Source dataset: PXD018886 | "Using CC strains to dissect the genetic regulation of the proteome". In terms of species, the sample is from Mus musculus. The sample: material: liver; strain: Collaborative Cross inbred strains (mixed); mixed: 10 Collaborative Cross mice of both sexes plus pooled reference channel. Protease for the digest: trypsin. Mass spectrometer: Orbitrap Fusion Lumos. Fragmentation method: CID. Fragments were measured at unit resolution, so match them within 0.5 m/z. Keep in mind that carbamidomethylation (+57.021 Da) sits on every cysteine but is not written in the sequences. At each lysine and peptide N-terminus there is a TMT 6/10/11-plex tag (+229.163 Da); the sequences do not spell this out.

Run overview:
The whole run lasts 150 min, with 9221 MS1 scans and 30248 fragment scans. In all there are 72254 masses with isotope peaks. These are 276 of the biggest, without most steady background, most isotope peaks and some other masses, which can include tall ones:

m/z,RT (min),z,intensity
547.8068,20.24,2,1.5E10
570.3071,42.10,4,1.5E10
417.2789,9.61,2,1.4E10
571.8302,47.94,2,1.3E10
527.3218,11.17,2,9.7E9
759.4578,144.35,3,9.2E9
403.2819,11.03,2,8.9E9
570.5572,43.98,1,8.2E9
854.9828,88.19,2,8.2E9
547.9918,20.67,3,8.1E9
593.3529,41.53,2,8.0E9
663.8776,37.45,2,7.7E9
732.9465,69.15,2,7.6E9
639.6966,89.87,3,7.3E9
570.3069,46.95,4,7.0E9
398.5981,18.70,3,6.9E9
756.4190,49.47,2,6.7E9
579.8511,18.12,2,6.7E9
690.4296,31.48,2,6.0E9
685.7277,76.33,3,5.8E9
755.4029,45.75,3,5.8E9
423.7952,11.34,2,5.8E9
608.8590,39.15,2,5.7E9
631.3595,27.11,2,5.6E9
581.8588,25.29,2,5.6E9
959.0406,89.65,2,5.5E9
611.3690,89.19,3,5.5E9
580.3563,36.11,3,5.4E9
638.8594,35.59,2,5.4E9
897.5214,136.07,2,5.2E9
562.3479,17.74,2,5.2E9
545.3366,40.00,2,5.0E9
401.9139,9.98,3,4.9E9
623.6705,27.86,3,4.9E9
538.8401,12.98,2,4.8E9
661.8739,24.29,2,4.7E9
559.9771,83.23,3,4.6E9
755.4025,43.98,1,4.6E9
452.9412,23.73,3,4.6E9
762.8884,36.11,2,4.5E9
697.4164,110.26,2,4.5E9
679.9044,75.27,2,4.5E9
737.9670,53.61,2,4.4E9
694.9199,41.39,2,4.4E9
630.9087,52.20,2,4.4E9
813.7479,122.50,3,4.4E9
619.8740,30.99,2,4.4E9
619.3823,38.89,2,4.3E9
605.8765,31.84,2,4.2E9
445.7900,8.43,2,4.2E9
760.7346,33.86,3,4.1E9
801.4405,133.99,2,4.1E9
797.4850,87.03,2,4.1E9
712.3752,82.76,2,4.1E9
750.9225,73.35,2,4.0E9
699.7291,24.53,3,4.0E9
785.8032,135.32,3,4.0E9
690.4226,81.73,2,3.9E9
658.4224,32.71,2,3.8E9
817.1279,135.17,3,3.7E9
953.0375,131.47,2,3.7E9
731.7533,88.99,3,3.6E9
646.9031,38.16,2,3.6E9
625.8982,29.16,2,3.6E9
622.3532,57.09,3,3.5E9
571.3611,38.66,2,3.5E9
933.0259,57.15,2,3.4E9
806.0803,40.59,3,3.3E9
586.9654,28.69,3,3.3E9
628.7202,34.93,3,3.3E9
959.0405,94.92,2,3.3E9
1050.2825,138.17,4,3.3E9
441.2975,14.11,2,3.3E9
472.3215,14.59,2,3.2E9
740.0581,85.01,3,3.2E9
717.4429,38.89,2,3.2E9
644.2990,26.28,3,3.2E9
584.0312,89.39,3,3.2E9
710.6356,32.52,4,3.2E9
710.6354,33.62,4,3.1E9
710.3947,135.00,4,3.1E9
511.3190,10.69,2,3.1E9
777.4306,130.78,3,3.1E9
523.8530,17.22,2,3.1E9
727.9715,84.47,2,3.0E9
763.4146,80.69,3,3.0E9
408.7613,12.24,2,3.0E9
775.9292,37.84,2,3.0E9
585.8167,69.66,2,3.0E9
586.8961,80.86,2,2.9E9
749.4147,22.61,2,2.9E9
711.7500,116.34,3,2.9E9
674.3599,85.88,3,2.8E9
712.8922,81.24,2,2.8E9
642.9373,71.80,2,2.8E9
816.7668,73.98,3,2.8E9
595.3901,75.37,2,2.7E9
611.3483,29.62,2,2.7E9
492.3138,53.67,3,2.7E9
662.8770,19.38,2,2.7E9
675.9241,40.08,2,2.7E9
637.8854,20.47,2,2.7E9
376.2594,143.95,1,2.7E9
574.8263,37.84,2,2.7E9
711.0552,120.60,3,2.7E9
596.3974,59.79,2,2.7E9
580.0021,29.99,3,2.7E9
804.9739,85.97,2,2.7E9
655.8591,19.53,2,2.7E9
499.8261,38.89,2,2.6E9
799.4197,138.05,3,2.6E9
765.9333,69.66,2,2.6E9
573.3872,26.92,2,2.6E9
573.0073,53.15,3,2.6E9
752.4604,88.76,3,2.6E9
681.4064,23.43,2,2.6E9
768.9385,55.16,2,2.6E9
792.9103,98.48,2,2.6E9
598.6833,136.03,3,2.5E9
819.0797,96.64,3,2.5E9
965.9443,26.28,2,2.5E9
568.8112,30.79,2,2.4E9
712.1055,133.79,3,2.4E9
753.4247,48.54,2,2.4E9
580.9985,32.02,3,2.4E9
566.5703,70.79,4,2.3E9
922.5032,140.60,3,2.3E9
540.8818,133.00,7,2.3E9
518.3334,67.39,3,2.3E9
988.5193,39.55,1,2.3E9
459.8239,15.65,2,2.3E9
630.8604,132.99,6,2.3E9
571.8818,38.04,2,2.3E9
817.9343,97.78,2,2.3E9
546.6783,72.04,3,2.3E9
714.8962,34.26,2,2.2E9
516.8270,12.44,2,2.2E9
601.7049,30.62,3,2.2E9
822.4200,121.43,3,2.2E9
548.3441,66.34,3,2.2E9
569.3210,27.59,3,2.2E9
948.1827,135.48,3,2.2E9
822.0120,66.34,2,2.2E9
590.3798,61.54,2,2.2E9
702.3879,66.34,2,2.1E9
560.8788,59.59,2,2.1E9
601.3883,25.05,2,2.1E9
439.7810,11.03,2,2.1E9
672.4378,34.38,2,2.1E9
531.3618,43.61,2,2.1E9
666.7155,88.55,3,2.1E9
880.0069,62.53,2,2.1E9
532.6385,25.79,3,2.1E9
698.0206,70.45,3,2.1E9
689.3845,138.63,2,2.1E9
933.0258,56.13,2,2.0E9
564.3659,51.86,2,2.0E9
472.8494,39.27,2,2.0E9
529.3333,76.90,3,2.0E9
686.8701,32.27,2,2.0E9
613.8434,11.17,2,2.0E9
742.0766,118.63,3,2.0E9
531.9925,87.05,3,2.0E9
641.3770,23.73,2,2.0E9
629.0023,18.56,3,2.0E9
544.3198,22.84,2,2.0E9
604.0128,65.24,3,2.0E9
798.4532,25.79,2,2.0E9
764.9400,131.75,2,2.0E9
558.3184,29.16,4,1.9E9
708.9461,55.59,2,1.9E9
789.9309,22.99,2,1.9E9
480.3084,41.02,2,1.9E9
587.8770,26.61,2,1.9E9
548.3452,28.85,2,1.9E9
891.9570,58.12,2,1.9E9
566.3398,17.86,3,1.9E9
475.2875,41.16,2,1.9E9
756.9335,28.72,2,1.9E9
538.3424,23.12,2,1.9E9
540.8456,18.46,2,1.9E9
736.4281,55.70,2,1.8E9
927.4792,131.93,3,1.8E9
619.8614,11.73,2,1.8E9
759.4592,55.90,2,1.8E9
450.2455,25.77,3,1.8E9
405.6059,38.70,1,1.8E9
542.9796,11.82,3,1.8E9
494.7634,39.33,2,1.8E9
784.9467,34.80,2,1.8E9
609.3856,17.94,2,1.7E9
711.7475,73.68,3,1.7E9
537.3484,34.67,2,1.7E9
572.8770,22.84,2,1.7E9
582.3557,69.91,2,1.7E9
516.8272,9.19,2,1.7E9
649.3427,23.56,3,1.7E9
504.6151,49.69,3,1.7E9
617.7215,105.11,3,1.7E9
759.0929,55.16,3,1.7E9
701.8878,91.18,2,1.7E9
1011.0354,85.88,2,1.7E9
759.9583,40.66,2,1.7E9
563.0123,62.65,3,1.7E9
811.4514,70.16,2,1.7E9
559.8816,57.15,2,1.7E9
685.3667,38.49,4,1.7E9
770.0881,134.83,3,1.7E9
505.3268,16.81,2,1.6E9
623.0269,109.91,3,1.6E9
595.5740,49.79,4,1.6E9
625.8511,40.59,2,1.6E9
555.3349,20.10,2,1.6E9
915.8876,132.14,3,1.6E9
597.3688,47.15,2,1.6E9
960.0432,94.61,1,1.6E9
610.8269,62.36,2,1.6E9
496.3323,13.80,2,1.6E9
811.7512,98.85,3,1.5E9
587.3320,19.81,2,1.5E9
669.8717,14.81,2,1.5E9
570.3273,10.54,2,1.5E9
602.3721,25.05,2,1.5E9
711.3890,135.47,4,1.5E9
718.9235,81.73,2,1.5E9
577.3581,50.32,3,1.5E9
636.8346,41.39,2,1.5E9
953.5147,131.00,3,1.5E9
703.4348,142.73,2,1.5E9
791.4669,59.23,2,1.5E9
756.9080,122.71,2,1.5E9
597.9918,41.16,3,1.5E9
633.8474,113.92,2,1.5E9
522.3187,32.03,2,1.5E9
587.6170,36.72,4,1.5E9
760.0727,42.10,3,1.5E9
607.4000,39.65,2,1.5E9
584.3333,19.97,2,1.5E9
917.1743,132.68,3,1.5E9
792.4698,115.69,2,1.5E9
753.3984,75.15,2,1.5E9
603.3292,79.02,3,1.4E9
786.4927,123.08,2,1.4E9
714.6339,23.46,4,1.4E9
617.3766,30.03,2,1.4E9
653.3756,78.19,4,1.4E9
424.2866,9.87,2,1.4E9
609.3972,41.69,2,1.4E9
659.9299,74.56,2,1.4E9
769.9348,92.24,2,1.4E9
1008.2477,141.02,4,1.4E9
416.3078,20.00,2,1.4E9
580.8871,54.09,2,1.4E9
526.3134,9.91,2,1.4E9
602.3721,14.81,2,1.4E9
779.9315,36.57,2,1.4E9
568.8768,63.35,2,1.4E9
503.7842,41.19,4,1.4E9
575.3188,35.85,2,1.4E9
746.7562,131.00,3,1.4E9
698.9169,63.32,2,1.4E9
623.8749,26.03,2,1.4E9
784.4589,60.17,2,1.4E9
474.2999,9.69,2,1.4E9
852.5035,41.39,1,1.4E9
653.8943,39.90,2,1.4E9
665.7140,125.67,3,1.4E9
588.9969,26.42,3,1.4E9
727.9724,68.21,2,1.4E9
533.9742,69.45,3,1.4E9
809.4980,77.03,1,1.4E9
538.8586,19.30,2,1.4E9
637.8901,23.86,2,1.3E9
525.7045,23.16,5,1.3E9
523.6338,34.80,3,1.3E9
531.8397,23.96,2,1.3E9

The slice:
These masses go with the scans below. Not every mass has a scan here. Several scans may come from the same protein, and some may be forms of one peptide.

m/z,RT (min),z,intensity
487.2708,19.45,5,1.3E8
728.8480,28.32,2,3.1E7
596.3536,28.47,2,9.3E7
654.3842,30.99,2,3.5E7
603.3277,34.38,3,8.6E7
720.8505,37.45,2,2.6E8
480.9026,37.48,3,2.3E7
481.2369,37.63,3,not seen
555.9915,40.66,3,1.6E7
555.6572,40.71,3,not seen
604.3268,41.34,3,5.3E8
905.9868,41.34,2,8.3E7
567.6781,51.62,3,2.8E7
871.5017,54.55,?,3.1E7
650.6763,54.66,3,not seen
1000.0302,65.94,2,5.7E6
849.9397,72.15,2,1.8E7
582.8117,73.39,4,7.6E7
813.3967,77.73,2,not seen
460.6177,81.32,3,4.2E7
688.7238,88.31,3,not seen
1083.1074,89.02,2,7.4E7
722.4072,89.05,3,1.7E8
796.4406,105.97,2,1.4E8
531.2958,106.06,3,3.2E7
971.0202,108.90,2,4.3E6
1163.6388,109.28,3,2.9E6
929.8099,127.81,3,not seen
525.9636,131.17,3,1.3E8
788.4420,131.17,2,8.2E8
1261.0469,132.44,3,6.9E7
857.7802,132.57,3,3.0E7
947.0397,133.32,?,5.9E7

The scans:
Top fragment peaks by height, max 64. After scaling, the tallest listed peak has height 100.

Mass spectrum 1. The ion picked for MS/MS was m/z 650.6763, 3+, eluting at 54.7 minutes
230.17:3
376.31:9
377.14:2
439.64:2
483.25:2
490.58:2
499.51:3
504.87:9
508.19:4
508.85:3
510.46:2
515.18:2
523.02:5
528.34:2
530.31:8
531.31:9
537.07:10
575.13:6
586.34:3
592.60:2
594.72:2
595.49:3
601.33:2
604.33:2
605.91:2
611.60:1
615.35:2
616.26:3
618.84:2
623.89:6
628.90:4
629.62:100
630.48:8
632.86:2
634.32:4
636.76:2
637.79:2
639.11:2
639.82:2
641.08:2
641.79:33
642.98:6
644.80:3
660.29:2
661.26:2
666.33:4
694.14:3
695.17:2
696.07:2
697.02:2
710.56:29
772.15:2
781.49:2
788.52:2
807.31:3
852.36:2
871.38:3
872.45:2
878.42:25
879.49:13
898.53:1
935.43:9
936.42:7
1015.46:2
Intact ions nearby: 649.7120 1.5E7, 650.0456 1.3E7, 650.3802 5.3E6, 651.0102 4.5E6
Peptide matches:
* M[Oxidation]FLGIQHPDSAVSFR (99%)
Protein: Cytochrome P450 7B1 (Cyp7b1, Q60991)
Fragment assignments: y6 = 666.33, y8 = 878.42, y8++ = 439.64, y9 = 1015.46, y11++ = 628.90, b5 = 807.31, b6 = 935.43, b7++ = 537.07, y8 iso1 = 879.49, b6 iso1 = 936.42

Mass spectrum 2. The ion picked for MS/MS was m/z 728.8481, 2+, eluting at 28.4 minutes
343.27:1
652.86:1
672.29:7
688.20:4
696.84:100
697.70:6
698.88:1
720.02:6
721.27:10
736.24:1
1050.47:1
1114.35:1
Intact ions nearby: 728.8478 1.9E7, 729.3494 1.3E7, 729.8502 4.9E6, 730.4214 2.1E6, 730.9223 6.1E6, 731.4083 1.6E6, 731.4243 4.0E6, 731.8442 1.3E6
Peptide matches:
* LMM[Oxidation]DFNGNNR (30%)
* LM[Oxidation]MDFNGNNR (25%)
The fragments leave the site open.
Protein: APOBEC1 complementation factor (A1cf, Q5YD48), if the peptide is right
Fragment assignments, assuming the first: y6 = 721.27, b1 = 343.27, b4 = 736.24, prec-H2O++ = 720.02

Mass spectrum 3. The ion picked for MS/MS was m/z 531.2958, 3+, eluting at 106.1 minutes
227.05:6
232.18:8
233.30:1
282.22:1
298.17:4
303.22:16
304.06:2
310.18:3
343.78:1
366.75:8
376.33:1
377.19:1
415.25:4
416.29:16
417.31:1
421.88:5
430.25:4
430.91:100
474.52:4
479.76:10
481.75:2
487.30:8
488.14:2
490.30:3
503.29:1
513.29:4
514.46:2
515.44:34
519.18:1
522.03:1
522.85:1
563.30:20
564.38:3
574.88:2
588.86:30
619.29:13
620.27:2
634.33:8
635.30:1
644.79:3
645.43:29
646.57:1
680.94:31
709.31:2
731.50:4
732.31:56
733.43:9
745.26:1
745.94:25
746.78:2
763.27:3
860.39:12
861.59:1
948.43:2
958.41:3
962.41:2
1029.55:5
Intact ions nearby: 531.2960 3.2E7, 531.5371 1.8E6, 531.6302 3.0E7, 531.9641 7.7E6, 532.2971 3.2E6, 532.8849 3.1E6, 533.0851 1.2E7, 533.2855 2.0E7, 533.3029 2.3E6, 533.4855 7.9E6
Peptide matches:
* M[Oxidation]LELPEAFLAGR (99%)
Protein: Aromatic-L-amino-acid decarboxylase (Ddc, O88533)
Fragment assignments: y2 = 232.18, y3 = 303.22, y4 = 416.29, y5 = 563.30, y6 = 634.33, y7 = 763.27, y8 = 860.39, y8++ = 430.91, y9++ = 487.30, b2 = 490.30, b3 = 619.29, b4 = 732.31, b6 = 958.41, b6++ = 479.76, b7 = 1029.55, b7++ = 515.44, b8++ = 588.86, b9++ = 645.43, b10++ = 680.94, y8-H2O++ = 421.88, y4 iso1 = 417.31, y5 iso1 = 564.38, b3 iso1 = 620.27, y6 iso1 = 635.30, b4 iso1 = 733.43, y8 iso1 = 861.59

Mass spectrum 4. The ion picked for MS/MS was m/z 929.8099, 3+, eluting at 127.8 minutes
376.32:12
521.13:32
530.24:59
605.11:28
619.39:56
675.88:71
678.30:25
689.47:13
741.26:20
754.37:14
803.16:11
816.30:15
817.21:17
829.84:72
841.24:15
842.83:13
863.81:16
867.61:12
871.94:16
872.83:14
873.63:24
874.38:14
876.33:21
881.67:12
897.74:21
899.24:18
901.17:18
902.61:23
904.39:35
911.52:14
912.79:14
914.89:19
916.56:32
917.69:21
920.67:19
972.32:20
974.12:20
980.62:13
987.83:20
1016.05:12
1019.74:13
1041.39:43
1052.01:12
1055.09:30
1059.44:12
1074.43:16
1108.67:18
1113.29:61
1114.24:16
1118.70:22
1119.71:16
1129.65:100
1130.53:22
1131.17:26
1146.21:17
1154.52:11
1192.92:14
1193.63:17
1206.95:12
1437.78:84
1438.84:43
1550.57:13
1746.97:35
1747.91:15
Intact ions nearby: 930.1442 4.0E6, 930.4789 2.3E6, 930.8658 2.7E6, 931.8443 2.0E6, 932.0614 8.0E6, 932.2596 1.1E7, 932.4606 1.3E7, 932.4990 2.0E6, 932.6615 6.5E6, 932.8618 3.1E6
Peptide matches:
* QGDPNYHPVLPWVVDFTTPYGR (90%)
Protein: WD repeat-containing protein 81 (Wdr81, Q5ND34)
Fragment assignments: y7 = 841.24, y10 = 1154.52, y12 = 1437.78, y13 = 1550.57, y15 = 1746.97, y19++ = 1129.65, b3 = 530.24, b5 = 741.26, b6 = 904.39, b7 = 1041.39, b7++ = 521.13, b9++ = 619.39, b10++ = 675.88, b14++ = 916.56, b15++ = 974.12, b12++ or y14-NH3++ = 817.21, y12 iso1 = 1438.84, y15 iso1 = 1747.91

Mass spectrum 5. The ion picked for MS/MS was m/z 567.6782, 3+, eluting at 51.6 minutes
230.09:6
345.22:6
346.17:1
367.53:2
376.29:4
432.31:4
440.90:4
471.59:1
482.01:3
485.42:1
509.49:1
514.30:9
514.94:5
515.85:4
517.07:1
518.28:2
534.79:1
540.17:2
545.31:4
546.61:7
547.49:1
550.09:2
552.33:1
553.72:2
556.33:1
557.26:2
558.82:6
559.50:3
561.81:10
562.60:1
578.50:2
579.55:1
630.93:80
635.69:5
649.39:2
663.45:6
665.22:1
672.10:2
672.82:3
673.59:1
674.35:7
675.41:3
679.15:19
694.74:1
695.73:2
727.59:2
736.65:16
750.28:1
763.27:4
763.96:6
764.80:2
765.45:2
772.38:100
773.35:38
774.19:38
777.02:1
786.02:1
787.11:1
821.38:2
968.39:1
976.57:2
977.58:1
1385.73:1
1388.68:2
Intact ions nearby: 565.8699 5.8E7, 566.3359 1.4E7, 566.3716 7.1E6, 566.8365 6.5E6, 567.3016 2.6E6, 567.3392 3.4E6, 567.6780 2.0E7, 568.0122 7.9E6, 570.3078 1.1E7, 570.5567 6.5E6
Peptide matches:
* DSIEFFKK (90%)
Protein: Cytochrome P450 3A11 (Cyp3a11, Q64459) (or a close relative)
Fragment assignments: y1 = 376.29, y3++ = 440.90, y4++ = 514.30, y6++ = 635.69, y7++ = 679.15, b1 = 345.22, b2 = 432.31, b3 = 545.31, b4 = 674.35, b7++ = 663.45, prec-H2O+++ = 561.81, b4 iso1 = 675.41

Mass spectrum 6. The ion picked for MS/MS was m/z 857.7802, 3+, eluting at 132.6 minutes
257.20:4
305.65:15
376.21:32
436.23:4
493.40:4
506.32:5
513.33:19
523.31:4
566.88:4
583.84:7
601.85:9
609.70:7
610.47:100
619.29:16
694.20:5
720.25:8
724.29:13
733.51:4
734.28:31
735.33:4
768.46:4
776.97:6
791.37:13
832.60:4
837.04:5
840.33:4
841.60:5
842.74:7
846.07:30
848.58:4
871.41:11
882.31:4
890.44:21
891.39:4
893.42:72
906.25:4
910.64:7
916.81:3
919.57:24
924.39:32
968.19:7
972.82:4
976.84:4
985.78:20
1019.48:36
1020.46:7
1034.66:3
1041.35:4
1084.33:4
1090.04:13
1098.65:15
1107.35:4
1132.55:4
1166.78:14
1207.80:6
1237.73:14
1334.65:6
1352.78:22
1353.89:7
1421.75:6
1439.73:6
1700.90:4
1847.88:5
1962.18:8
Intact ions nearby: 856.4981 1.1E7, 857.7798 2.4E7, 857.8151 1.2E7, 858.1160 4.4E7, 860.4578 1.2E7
Peptide matches:
* YLLN[Deamidated]GVEFADSFNFNPHK (98%)
Protein: Aromatic-L-amino-acid decarboxylase (Ddc, O88533)
Fragment assignments: y1 = 376.21, y2 = 513.33, y2++ = 257.20, y3++ = 305.65, y4 = 724.29, y5 = 871.41, y5++ = 436.23, y6++ = 493.40, y7 = 1132.55, y7++ = 566.88, y11++ = 776.97, y12++ = 841.60, y14++ = 919.57, y15++ = 976.84, b2 = 506.32, b4 = 734.28, b5 = 791.37, b6 = 890.44, b7 = 1019.48, b8 = 1166.78, b9 = 1237.73, b10 = 1352.78, b11 = 1439.73, b11++ = 720.25, b13 = 1700.90, b14 = 1847.88, b14++ = 924.39, b15 = 1962.18, b17++ = 1098.65, b11-H2O = 1421.75, b3 or b9++ = 619.29, b4 iso1 = 735.33, b6 iso1 = 891.39, b7 iso1 = 1020.46, b10 iso1 = 1353.89

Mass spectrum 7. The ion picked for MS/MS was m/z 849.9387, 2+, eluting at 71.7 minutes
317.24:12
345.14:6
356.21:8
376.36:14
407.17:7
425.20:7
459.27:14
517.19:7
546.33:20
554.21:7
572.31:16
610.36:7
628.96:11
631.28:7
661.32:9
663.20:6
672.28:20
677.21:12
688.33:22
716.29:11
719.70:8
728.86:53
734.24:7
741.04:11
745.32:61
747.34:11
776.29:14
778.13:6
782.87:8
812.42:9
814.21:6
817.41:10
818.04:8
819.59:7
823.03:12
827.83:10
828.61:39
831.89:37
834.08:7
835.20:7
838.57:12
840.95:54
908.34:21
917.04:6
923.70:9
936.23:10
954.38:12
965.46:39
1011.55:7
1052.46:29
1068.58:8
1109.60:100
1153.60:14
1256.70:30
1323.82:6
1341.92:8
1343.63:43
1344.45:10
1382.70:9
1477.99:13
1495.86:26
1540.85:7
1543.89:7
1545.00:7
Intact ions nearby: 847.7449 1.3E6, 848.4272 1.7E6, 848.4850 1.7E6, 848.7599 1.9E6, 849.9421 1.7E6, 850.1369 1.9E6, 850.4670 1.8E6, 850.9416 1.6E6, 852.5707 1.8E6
Peptide matches: none found

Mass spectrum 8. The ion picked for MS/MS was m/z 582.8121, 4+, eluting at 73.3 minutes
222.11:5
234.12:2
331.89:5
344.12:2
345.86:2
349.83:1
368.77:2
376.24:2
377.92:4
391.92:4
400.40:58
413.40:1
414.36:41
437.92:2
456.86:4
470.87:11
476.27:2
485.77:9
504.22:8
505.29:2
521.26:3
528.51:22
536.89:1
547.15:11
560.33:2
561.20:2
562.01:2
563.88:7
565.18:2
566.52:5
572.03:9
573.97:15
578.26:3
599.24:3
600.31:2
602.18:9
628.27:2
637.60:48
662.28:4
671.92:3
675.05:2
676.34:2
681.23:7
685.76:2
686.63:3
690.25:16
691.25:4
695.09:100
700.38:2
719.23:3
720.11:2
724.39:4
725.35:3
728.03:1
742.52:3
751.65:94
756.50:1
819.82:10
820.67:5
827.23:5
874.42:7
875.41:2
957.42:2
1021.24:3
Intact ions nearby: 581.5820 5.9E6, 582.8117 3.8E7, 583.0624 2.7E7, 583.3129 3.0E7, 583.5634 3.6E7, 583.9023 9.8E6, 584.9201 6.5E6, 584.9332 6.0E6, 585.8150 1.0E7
Peptide matches:
* NCWHLDAATRPTFLQLR (99%)
Protein: Tyrosine-protein kinase CSK (Csk, P41241)
Fragment assignments: y5 = 676.34, y7 = 874.42, y9++ = 566.52, y10++ = 602.18, y11++ = 637.60, y12++ = 695.09, y13++ = 751.65, y14++ = 819.82, y14+++ = 547.15, b1 = 344.12, b2 = 504.22, b3 = 690.25, b4 = 827.23, b4++ = 414.36, b5++ = 470.87, b6++ = 528.51, b7++ = 563.88, b8++ = 599.24, b10+++ = 485.77, b15++ = 1021.24, b2 iso1 = 505.29, b3 iso1 = 691.25, y7 iso1 = 875.41

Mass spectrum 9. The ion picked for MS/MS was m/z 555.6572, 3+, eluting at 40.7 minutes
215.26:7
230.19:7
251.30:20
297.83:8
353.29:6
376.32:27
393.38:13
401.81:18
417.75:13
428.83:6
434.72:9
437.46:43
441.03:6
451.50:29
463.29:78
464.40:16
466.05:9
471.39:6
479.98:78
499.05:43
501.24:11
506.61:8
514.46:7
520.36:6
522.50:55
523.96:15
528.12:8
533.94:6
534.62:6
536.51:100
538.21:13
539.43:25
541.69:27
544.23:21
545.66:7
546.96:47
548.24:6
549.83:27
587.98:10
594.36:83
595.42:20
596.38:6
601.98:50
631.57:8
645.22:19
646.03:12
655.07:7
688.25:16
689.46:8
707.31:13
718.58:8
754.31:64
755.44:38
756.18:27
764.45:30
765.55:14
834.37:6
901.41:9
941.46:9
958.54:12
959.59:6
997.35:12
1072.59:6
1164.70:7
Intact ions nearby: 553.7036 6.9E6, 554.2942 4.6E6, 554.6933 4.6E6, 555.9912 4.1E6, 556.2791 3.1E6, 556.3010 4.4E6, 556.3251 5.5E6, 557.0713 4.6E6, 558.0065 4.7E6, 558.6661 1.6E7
Peptide matches:
* RDFGPVGIMSK (99%)
Protein: Cytochrome P450 3A11 (Cyp3a11, Q64459)
Fragment assignments: y1 = 376.32, y2 = 463.29, y3 = 594.36, y3++ = 297.83, y4 = 707.31, y5 = 764.45, y9 = 1164.70, b2 = 501.24, b2++ = 251.30, b4++ = 353.29, b5++ = 401.81, b6 = 901.41, b6++ = 451.50, b7 = 958.54, b7++ = 479.98, b8++ = 536.51, b9++ = 601.98, b10++ = 645.22, prec-H2O+++ = 549.83, y2 iso1 = 464.40, y3 iso1 = 595.42, y5 iso1 = 765.55, b7 iso1 = 959.59

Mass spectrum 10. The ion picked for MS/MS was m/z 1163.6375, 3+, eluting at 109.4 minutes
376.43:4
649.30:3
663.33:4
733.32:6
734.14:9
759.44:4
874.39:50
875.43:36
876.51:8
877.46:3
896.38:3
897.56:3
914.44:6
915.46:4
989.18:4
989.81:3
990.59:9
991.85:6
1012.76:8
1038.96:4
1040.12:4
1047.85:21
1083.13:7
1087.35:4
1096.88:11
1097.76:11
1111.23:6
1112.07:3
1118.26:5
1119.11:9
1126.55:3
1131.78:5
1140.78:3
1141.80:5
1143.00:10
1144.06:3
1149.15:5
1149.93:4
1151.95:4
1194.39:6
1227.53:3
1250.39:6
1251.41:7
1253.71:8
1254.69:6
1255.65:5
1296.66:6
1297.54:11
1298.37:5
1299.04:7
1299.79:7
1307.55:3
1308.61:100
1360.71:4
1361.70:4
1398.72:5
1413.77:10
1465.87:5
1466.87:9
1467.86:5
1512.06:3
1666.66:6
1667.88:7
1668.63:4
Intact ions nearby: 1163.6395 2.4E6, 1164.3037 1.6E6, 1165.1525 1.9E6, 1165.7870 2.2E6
Peptide matches:
* IETWHKPDLGTLEN[Deamidated]VHGLDPNTWK (30%)
* IETWHKPDLGTLENVHGLDPNTWK picked at isotope +1 (25%)
* IETWHKPDLGTLENVHGLDPN[Deamidated]TWK (10%)
Protein: Phosphatidylinositol transfer protein beta isoform (Pitpnb, P53811), if the peptide is right
Fragment assignments, assuming the first: y1 = 376.43, y3 = 663.33, y5 = 874.39, y9 = 1296.66, y16++ = 1012.76, y19++ = 1297.54, b5 = 896.38, b6 = 1253.71, b8 = 1465.87, b14++ = 1047.85, b15++ = 1096.88, b17++ = 1194.39, b19++ = 1308.61, b21++ = 1413.77, y5 iso1 = 875.43, b6 iso1 = 1254.69

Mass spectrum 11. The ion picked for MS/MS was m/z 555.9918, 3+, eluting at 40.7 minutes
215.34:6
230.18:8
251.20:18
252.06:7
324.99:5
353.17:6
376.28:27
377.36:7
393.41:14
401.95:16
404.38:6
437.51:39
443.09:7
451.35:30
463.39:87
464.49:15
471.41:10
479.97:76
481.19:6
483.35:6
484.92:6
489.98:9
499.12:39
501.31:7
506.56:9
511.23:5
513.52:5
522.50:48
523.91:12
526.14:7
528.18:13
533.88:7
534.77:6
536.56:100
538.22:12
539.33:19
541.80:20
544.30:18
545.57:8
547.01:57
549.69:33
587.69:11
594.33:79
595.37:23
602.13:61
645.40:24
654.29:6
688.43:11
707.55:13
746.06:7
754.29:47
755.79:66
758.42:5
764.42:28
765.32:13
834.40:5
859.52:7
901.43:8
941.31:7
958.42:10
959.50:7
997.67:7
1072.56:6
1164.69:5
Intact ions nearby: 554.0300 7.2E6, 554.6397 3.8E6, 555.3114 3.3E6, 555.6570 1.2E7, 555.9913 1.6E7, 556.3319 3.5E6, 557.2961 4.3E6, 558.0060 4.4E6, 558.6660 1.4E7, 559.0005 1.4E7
Peptide matches:
* RDFGPVGIMSK picked at isotope +1 (99%)
Protein: Cytochrome P450 3A11 (Cyp3a11, Q64459)
Fragment assignments: y1 = 376.28, y2 = 463.39, y3 = 594.33, y4 = 707.55, y5 = 764.42, y9 = 1164.69, b2 = 501.31, b2++ = 251.20, b4++ = 353.17, b5++ = 401.95, b6 = 901.43, b6++ = 451.35, b7 = 958.42, b7++ = 479.97, b8++ = 536.56, b9++ = 602.13, b10++ = 645.40, b2-H2O = 483.35, b4-NH3 = 688.43, prec-H2O+++ = 549.69, y1 iso1 = 377.36, y2 iso1 = 464.49, y3 iso1 = 595.37, y5 iso1 = 765.32, b7 iso1 = 959.50

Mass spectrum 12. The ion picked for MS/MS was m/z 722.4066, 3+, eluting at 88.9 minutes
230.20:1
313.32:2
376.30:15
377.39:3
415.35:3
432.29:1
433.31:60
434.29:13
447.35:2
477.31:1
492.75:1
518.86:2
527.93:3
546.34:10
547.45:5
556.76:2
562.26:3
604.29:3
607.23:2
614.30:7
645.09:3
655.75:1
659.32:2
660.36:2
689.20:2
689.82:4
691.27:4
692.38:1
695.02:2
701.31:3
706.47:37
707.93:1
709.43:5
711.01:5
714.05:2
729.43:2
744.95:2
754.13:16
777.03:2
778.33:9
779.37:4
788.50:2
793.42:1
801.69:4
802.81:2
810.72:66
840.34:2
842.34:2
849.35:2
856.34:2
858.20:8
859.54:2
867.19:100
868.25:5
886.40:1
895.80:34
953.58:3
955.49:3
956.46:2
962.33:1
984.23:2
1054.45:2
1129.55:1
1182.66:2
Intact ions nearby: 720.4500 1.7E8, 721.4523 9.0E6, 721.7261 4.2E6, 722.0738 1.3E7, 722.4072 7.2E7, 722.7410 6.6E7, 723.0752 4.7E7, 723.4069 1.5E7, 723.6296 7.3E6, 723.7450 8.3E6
Peptide matches:
* TSSVSSPSSGSLAELLGK (99%)
Protein: FAST kinase domain-containing protein 4 (Tbrg4, Q91YM4)
Fragment assignments: y1 = 376.30, y2 = 433.31, y3 = 546.34, y4 = 659.32, y6 = 859.54, b4 = 604.29, b5 = 691.27, b6 = 778.33, b14++ = 754.13, b15++ = 810.72, b16++ = 867.19, b17++ = 895.80, y7-NH3 = 955.49, b14-H2O++ = 744.95, y1 iso1 = 377.39, y2 iso1 = 434.29, b5 iso1 = 692.38, b6 iso1 = 779.37, y7-NH3 iso1 = 956.46

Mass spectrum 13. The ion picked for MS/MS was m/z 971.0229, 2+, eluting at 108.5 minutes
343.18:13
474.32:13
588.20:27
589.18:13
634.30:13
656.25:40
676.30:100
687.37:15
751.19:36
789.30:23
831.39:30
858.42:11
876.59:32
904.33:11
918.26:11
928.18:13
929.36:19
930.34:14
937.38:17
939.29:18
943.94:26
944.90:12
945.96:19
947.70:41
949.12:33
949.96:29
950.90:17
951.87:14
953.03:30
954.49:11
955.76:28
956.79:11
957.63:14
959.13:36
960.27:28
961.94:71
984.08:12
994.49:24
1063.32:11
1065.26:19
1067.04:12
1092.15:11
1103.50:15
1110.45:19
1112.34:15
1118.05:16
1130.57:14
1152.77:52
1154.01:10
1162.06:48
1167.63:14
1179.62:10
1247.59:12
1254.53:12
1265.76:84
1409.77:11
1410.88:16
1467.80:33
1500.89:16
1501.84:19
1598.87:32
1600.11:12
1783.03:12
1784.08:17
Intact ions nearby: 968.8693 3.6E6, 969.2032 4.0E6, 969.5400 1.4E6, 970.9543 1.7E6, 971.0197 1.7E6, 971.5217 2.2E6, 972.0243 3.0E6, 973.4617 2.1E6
Peptide matches:
* LMSDLSAYGSSIQALR (99%)
Protein: Spectrin alpha chain, non-erythrocytic 1 (Sptan1, P16546)
Fragment assignments: y6 = 687.37, y8 = 831.39, y9 = 994.49, y11 = 1152.77, y12 = 1265.76, y14 = 1467.80, y15 = 1598.87, b1 = 343.18, b2 = 474.32, b4 = 676.30, b5 = 789.30, b6 = 876.59, b7 = 947.70, b8 = 1110.45, b9 = 1167.63, b10 = 1254.53, b6-H2O = 858.42, b7-H2O = 929.36, prec-H2O++ = 961.94, b7-H2O iso1 = 930.34

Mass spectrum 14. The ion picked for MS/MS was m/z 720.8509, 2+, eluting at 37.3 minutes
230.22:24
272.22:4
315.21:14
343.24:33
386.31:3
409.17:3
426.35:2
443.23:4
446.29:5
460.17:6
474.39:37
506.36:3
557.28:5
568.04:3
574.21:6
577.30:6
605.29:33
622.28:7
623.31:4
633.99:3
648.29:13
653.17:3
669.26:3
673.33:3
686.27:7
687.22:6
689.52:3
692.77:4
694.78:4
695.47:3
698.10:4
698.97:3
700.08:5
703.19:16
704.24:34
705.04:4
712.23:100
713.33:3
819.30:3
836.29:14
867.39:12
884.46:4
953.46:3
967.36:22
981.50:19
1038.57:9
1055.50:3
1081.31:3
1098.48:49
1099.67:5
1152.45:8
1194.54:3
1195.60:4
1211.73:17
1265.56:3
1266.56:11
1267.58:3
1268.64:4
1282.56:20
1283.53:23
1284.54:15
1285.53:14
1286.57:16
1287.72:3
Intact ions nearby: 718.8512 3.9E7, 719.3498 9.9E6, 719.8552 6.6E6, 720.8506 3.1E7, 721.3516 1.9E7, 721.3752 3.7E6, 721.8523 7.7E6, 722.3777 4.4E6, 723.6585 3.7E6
Peptide matches:
* LMMDFNGNNR (99%)
Protein: APOBEC1 complementation factor (A1cf, Q5YD48)
Fragment assignments: y4 = 460.17, y5 = 574.21, y7 = 836.29, y8 = 967.36, y9 = 1098.48, b1 = 343.24, b2 = 474.39, b3 = 605.29, b5 = 867.39, b6 = 981.50, b7 = 1038.57, b8 = 1152.45, b9 = 1266.56, y4-NH3 = 443.23, y5-NH3 = 557.28, y7-NH3 = 819.30, y9-NH3 = 1081.31, a1 = 315.21, a2 = 446.29, a3 = 577.30, a6 = 953.46, prec-H2O++ = 712.23, y9 iso1 = 1099.67, b9 iso1 = 1267.58

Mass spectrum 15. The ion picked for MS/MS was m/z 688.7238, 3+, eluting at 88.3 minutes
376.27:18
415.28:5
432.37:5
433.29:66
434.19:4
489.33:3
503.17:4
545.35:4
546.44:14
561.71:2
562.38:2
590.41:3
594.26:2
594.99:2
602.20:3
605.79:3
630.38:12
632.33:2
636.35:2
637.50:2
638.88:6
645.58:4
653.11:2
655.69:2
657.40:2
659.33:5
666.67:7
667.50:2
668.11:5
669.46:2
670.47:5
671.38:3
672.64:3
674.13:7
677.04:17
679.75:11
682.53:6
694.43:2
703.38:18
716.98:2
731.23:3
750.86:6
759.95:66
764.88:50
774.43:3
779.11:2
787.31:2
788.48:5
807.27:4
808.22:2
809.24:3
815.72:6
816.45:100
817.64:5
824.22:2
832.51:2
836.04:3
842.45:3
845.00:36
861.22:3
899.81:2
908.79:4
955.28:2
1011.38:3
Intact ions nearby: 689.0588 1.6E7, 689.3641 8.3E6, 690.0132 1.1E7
Compared with scan 12, the neutral mass is about 101.05 Da lighter. The peaks in common include scan 12's y1, y2 and y3. Shifted by that mass, divided by the ion's charge: scan 12's b5 to 590.41 (b4 here), b14++ to 703.38 (b13++ here), b15++ to 759.95 (b14++ here), b16++ to 816.45 (b15++ here), b17++ to 845.00 (b16++ here).
Peptide matches:
* SSVSSPSSGSLAELLGK (99%)
Protein: FAST kinase domain-containing protein 4 (Tbrg4, Q91YM4)
Fragment assignments: y1 = 376.27, y2 = 433.29, y3 = 546.44, y5 = 788.48, b4 = 590.41, b6 = 774.43, b13++ = 703.38, b14++ = 759.95, b15++ = 816.45, b16++ = 845.00, y2-H2O = 415.28, y2 iso1 = 434.19

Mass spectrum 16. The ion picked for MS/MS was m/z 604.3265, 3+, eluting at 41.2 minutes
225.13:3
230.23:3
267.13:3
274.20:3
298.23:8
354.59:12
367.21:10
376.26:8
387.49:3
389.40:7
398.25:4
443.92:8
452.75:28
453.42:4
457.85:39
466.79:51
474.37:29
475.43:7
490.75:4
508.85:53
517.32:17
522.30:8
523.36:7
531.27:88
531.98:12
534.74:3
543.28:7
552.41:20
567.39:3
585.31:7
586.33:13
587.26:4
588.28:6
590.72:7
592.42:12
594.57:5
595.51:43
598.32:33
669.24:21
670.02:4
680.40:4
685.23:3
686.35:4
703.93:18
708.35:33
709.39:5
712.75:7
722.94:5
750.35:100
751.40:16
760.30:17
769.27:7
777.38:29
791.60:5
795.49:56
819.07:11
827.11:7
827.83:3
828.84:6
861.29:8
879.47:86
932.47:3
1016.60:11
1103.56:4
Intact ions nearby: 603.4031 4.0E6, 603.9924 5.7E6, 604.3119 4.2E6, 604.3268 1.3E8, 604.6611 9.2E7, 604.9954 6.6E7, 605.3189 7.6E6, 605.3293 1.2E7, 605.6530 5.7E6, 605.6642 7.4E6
Peptide matches:
* HVELSHEFESLVR (99%)
Protein: Aromatic-L-amino-acid decarboxylase (Ddc, O88533)
Fragment assignments: y2 = 274.20, y3 = 387.49, y4 = 474.37, y6 = 750.35, y7 = 879.47, y8 = 1016.60, y8++ = 508.85, y9 = 1103.56, y9++ = 552.41, y12++ = 722.94, b1 = 367.21, b3 = 595.51, b3++ = 298.23, b4 = 708.35, b5 = 795.49, b6 = 932.47, b6++ = 466.79, b7++ = 531.27, b9++ = 669.24, b12++ = 819.07, y5-H2O = 585.31, y5-NH3 = 586.33, b5-H2O = 777.38, b6-H2O++ = 457.85, b7-H2O++ = 522.30, b10-H2O++ = 703.93, b11-H2O++ = 760.30, a3 = 567.39, b7+++ or b4++ = 354.59, prec-H2O+++ = 598.32, y4 iso1 = 475.43, y5-NH3 iso1 = 587.26, b4 iso1 = 709.39, y6 iso1 = 751.40

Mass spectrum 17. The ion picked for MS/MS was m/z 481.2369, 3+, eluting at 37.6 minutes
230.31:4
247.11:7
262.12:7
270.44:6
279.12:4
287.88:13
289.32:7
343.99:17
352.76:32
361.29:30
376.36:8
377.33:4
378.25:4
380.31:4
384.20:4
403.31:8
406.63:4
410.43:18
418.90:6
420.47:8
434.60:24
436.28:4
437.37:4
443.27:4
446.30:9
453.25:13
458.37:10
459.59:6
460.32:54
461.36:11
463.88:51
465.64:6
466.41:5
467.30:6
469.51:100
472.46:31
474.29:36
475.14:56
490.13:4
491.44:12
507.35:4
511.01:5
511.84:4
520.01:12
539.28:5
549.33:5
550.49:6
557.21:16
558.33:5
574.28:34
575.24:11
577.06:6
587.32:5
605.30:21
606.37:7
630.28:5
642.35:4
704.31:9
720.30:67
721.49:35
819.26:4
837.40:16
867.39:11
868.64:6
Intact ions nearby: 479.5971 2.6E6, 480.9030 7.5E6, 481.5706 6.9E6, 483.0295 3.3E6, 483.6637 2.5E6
Peptide matches:
* LMMDFNGNNR picked at isotope +1 (99%)
Protein: APOBEC1 complementation factor (A1cf, Q5YD48)
Fragment assignments: y3 = 403.31, y4 = 460.32, y5 = 574.28, y5++ = 287.88, y6++ = 361.29, b2 = 474.29, b3 = 605.30, b4 = 720.30, b5 = 867.39, b5++ = 434.60, b6++ = 491.44, b7++ = 520.01, y5-NH3 = 557.21, y6-NH3 = 704.31, b3-H2O = 587.32, a2 = 446.30, prec-H2O+++ = 475.14, y4 iso1 = 461.36, y5-NH3 iso1 = 558.33, y5 iso1 = 575.24, b3 iso1 = 606.37, b4 iso1 = 721.49

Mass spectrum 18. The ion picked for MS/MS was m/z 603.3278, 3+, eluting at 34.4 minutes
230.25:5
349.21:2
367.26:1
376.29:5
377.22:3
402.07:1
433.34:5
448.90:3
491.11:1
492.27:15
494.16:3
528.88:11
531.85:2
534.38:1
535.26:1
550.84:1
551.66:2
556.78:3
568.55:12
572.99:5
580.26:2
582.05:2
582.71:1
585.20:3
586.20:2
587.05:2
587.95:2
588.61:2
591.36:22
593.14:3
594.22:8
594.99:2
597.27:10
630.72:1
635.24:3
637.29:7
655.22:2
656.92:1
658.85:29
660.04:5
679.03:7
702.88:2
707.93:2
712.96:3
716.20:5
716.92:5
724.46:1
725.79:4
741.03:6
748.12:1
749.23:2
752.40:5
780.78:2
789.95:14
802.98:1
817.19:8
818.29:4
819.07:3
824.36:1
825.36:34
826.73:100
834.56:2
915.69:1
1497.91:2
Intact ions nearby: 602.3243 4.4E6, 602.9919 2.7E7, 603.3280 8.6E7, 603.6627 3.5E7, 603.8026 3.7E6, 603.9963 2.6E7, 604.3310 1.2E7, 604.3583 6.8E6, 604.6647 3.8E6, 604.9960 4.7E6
Peptide matches:
* FDMECYKK (99%)
Protein: Cytochrome P450 3A11 (Cyp3a11, Q64459)
Fragment assignments: y1 = 376.29, y3++ = 448.90, y4++ = 528.88, y6++ = 658.85, b2 = 492.27, b4 = 752.40, prec-H2O+++ = 597.27

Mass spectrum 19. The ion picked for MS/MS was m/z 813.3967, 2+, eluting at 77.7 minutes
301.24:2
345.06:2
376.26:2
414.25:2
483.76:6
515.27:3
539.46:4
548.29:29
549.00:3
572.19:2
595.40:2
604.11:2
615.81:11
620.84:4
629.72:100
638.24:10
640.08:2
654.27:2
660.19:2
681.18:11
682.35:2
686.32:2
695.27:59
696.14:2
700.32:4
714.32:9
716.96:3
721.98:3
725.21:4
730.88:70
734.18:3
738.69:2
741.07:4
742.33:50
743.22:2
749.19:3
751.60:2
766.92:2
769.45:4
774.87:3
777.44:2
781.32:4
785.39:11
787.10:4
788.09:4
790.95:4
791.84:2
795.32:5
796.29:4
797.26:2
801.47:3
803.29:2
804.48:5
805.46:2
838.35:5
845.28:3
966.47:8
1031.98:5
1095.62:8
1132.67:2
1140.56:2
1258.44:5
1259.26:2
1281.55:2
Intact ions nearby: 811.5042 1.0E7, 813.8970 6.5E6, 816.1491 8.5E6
Peptide matches:
* DGHVSLQEYMAF (99%)
Protein: Spectrin alpha chain, non-erythrocytic 1 (Sptan1, P16546)
Fragment assignments: y5 = 660.19, y6 = 788.09, y11 = 1281.55, b1 = 345.06, b4 = 638.24, b5 = 725.21, b6 = 838.35, b7 = 966.47, b8 = 1095.62, b8++ = 548.29, b9 = 1258.44, b9++ = 629.72, b10++ = 695.27, b11++ = 730.88, prec-H2O++ = 804.48, b9 iso1 = 1259.26

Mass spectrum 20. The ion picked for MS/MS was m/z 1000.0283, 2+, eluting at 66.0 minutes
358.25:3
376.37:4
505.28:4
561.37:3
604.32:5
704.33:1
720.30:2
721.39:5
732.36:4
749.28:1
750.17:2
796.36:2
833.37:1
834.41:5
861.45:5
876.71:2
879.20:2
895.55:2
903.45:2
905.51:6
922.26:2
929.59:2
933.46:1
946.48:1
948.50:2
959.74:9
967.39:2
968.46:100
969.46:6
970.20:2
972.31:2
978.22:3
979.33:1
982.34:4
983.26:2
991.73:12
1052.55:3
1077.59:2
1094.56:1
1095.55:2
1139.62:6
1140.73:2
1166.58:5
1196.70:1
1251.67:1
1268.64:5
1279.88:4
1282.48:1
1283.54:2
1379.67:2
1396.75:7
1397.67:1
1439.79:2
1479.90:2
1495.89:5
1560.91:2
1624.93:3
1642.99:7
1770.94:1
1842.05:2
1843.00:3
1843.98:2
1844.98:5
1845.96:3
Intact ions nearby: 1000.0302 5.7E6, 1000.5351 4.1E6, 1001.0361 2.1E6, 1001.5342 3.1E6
Peptide matches:
* NLM[Oxidation]LSTSEEMIEK (90%)
Protein: APOBEC1 complementation factor (A1cf, Q5YD48)
Fragment assignments: y1 = 376.37, y2 = 505.28, b3 = 604.32, b6 = 905.51, y1-H2O = 358.25, y4-NH3 = 732.36, y5-NH3 = 861.45

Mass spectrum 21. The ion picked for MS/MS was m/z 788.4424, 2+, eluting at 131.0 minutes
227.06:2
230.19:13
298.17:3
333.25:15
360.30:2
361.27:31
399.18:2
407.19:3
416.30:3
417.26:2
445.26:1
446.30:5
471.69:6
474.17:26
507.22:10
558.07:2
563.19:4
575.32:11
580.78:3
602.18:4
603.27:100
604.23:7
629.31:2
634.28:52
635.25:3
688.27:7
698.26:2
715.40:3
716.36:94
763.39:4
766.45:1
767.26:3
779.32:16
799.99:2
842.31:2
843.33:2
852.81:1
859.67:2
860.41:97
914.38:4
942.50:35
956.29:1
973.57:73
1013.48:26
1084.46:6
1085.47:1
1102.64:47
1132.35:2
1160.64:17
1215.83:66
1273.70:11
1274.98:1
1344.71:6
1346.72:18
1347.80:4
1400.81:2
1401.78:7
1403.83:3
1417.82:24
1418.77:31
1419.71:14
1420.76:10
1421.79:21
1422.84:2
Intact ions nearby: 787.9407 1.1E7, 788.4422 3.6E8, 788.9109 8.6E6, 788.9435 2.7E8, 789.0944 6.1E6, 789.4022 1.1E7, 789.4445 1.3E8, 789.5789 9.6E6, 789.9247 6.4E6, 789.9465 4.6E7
Compared with scan 3, this peptide measures about 16.00 Da lighter. The peaks in common include that scan's y4, y5, y6, y7 and y8. Moved by the same mass: that scan's b2 to 474.17, b3 to 603.27, b4 to 716.36, b6 to 942.50, b7 to 1013.48.
Peptide matches:
* MLELPEAFLAGR (99%)
Protein: Aromatic-L-amino-acid decarboxylase (Ddc, O88533)
Fragment assignments: y4 = 416.30, y5 = 563.19, y6 = 634.28, y7 = 763.39, y8 = 860.41, y9 = 973.57, y10 = 1102.64, y11 = 1215.83, b1 = 361.27, b2 = 474.17, b3 = 603.27, b4 = 716.36, b6 = 942.50, b7 = 1013.48, b8 = 1160.64, b9 = 1273.70, b10 = 1344.71, b11 = 1401.78, y4-NH3 = 399.18, y8-NH3 = 843.33, y10-H2O = 1084.46, a1 = 333.25, a2 = 446.30, a3 = 575.32, a4 = 688.27, prec-H2O++ = 779.32, b3 iso1 = 604.23, y6 iso1 = 635.25

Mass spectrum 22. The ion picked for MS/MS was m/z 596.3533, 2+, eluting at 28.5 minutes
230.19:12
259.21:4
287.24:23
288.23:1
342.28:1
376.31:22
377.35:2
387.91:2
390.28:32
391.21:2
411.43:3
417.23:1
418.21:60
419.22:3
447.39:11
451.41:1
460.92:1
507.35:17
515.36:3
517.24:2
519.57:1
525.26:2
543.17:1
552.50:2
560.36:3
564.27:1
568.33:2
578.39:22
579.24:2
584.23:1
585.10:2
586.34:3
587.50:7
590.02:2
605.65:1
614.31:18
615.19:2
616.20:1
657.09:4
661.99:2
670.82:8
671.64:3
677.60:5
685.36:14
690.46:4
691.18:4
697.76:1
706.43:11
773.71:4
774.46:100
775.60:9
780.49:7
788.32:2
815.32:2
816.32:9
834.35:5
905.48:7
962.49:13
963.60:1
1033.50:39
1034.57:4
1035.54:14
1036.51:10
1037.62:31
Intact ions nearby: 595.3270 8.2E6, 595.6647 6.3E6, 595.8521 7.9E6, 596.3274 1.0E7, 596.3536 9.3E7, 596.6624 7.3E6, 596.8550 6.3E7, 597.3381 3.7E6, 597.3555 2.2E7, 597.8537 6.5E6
Peptide matches:
* GMPVAMK (99%)
Protein: a variant or close relative of Cytochrome P450 3A11 (Cyp3a11, Q64459)
Fragment assignments: y1 = 376.31, y2 = 507.35, y3 = 578.39, y5 = 774.46, y5++ = 387.91, y6 = 905.48, b1 = 287.24, b2 = 418.21, b3 = 515.36, b4 = 614.31, b5 = 685.36, b6 = 816.32, y3-H2O = 560.36, a1 = 259.21, a2 = 390.28, a4 = 586.34, prec-H2O++ = 587.50, y1 iso1 = 377.35, b2 iso1 = 419.22, y3 iso1 = 579.24, b4 iso1 = 615.19, y5 iso1 = 775.60

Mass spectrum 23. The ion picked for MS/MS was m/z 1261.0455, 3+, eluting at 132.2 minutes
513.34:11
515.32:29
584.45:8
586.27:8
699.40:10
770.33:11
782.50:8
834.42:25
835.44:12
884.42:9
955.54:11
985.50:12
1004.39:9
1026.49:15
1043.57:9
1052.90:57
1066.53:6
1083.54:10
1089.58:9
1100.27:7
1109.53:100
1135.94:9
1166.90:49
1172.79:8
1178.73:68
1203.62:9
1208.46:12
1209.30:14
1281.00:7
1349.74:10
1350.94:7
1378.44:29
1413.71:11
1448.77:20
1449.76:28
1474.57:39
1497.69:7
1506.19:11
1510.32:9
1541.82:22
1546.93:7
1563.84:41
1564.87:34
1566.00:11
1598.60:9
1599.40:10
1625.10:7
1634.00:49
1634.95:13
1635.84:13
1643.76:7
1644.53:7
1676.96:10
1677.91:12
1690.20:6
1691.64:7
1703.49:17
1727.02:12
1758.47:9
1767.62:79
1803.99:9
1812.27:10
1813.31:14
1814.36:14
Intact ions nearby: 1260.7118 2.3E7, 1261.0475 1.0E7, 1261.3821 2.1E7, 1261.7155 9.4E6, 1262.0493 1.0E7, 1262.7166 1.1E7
Peptide matches: no reliable match

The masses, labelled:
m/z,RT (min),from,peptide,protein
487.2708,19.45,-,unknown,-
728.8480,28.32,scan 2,LMM[Oxidation]DFNGNNR (only a guess),"A1cf, if the peptide is right"
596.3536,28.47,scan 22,GMPVAMK,a variant or close relative of Cyp3a11
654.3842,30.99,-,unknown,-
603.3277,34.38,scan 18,FDMECYKK,Cyp3a11
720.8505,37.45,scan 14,LMMDFNGNNR,A1cf
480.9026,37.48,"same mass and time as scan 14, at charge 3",LMMDFNGNNR,A1cf
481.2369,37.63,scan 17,LMMDFNGNNR picked at isotope +1,A1cf
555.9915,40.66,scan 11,RDFGPVGIMSK picked at isotope +1,Cyp3a11
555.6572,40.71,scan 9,RDFGPVGIMSK,Cyp3a11
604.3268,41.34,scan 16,HVELSHEFESLVR,Ddc
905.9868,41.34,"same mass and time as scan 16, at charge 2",HVELSHEFESLVR,Ddc
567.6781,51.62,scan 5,DSIEFFKK,Cyp3a11 (or a close relative)
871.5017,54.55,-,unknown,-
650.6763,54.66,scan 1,M[Oxidation]FLGIQHPDSAVSFR,Cyp7b1
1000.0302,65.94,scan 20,NLM[Oxidation]LSTSEEMIEK,A1cf
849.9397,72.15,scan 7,unknown,-
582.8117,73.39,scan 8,NCWHLDAATRPTFLQLR,Csk
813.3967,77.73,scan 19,DGHVSLQEYMAF,Sptan1
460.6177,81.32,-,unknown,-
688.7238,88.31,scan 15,SSVSSPSSGSLAELLGK,Tbrg4
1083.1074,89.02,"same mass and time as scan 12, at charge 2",TSSVSSPSSGSLAELLGK,Tbrg4
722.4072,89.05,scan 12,TSSVSSPSSGSLAELLGK,Tbrg4
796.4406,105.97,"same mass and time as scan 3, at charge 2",M[Oxidation]LELPEAFLAGR,Ddc
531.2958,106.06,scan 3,M[Oxidation]LELPEAFLAGR,Ddc
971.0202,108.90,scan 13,LMSDLSAYGSSIQALR,Sptan1
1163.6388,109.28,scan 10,IETWHKPDLGTLEN[Deamidated]VHGLDPNTWK (only a guess),"Pitpnb, if the peptide is right"
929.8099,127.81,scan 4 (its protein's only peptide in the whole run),QGDPNYHPVLPWVVDFTTPYGR,Wdr81 (rests on one peptide)
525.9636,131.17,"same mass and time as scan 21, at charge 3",MLELPEAFLAGR,Ddc
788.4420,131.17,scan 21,MLELPEAFLAGR,Ddc
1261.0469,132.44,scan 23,unknown,-
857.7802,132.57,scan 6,YLLN[Deamidated]GVEFADSFNFNPHK,Ddc
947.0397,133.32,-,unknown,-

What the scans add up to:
- Scans 3, 6, 16 and 21: 3 peptides of Aromatic-L-amino-acid decarboxylase (Ddc, O88533). These scans cover residues 125-136, 286-303 and 381-393 of its 480 residues.
- Scans 5, 9, 11, 18 and 22: 4 peptides of Cytochrome P450 3A11 (Cyp3a11, Q64459) or of its close relatives.
- Scans 12 and 15: 2 peptides of FAST kinase domain-containing protein 4 (Tbrg4, Q91YM4). These scans cover residues 40-57 of its 630 residues.
- Scans 13 and 19: 2 peptides of Spectrin alpha chain, non-erythrocytic 1 (Sptan1, P16546). These scans cover residues 935-950 and 2383-2394 of its 2472 residues.
- Scans 14, 17 and 20: 2 peptides of APOBEC1 complementation factor (A1cf, Q5YD48). These scans cover residues 87-96 and 237-249 of its 595 residues. Scan 2 may belong here too.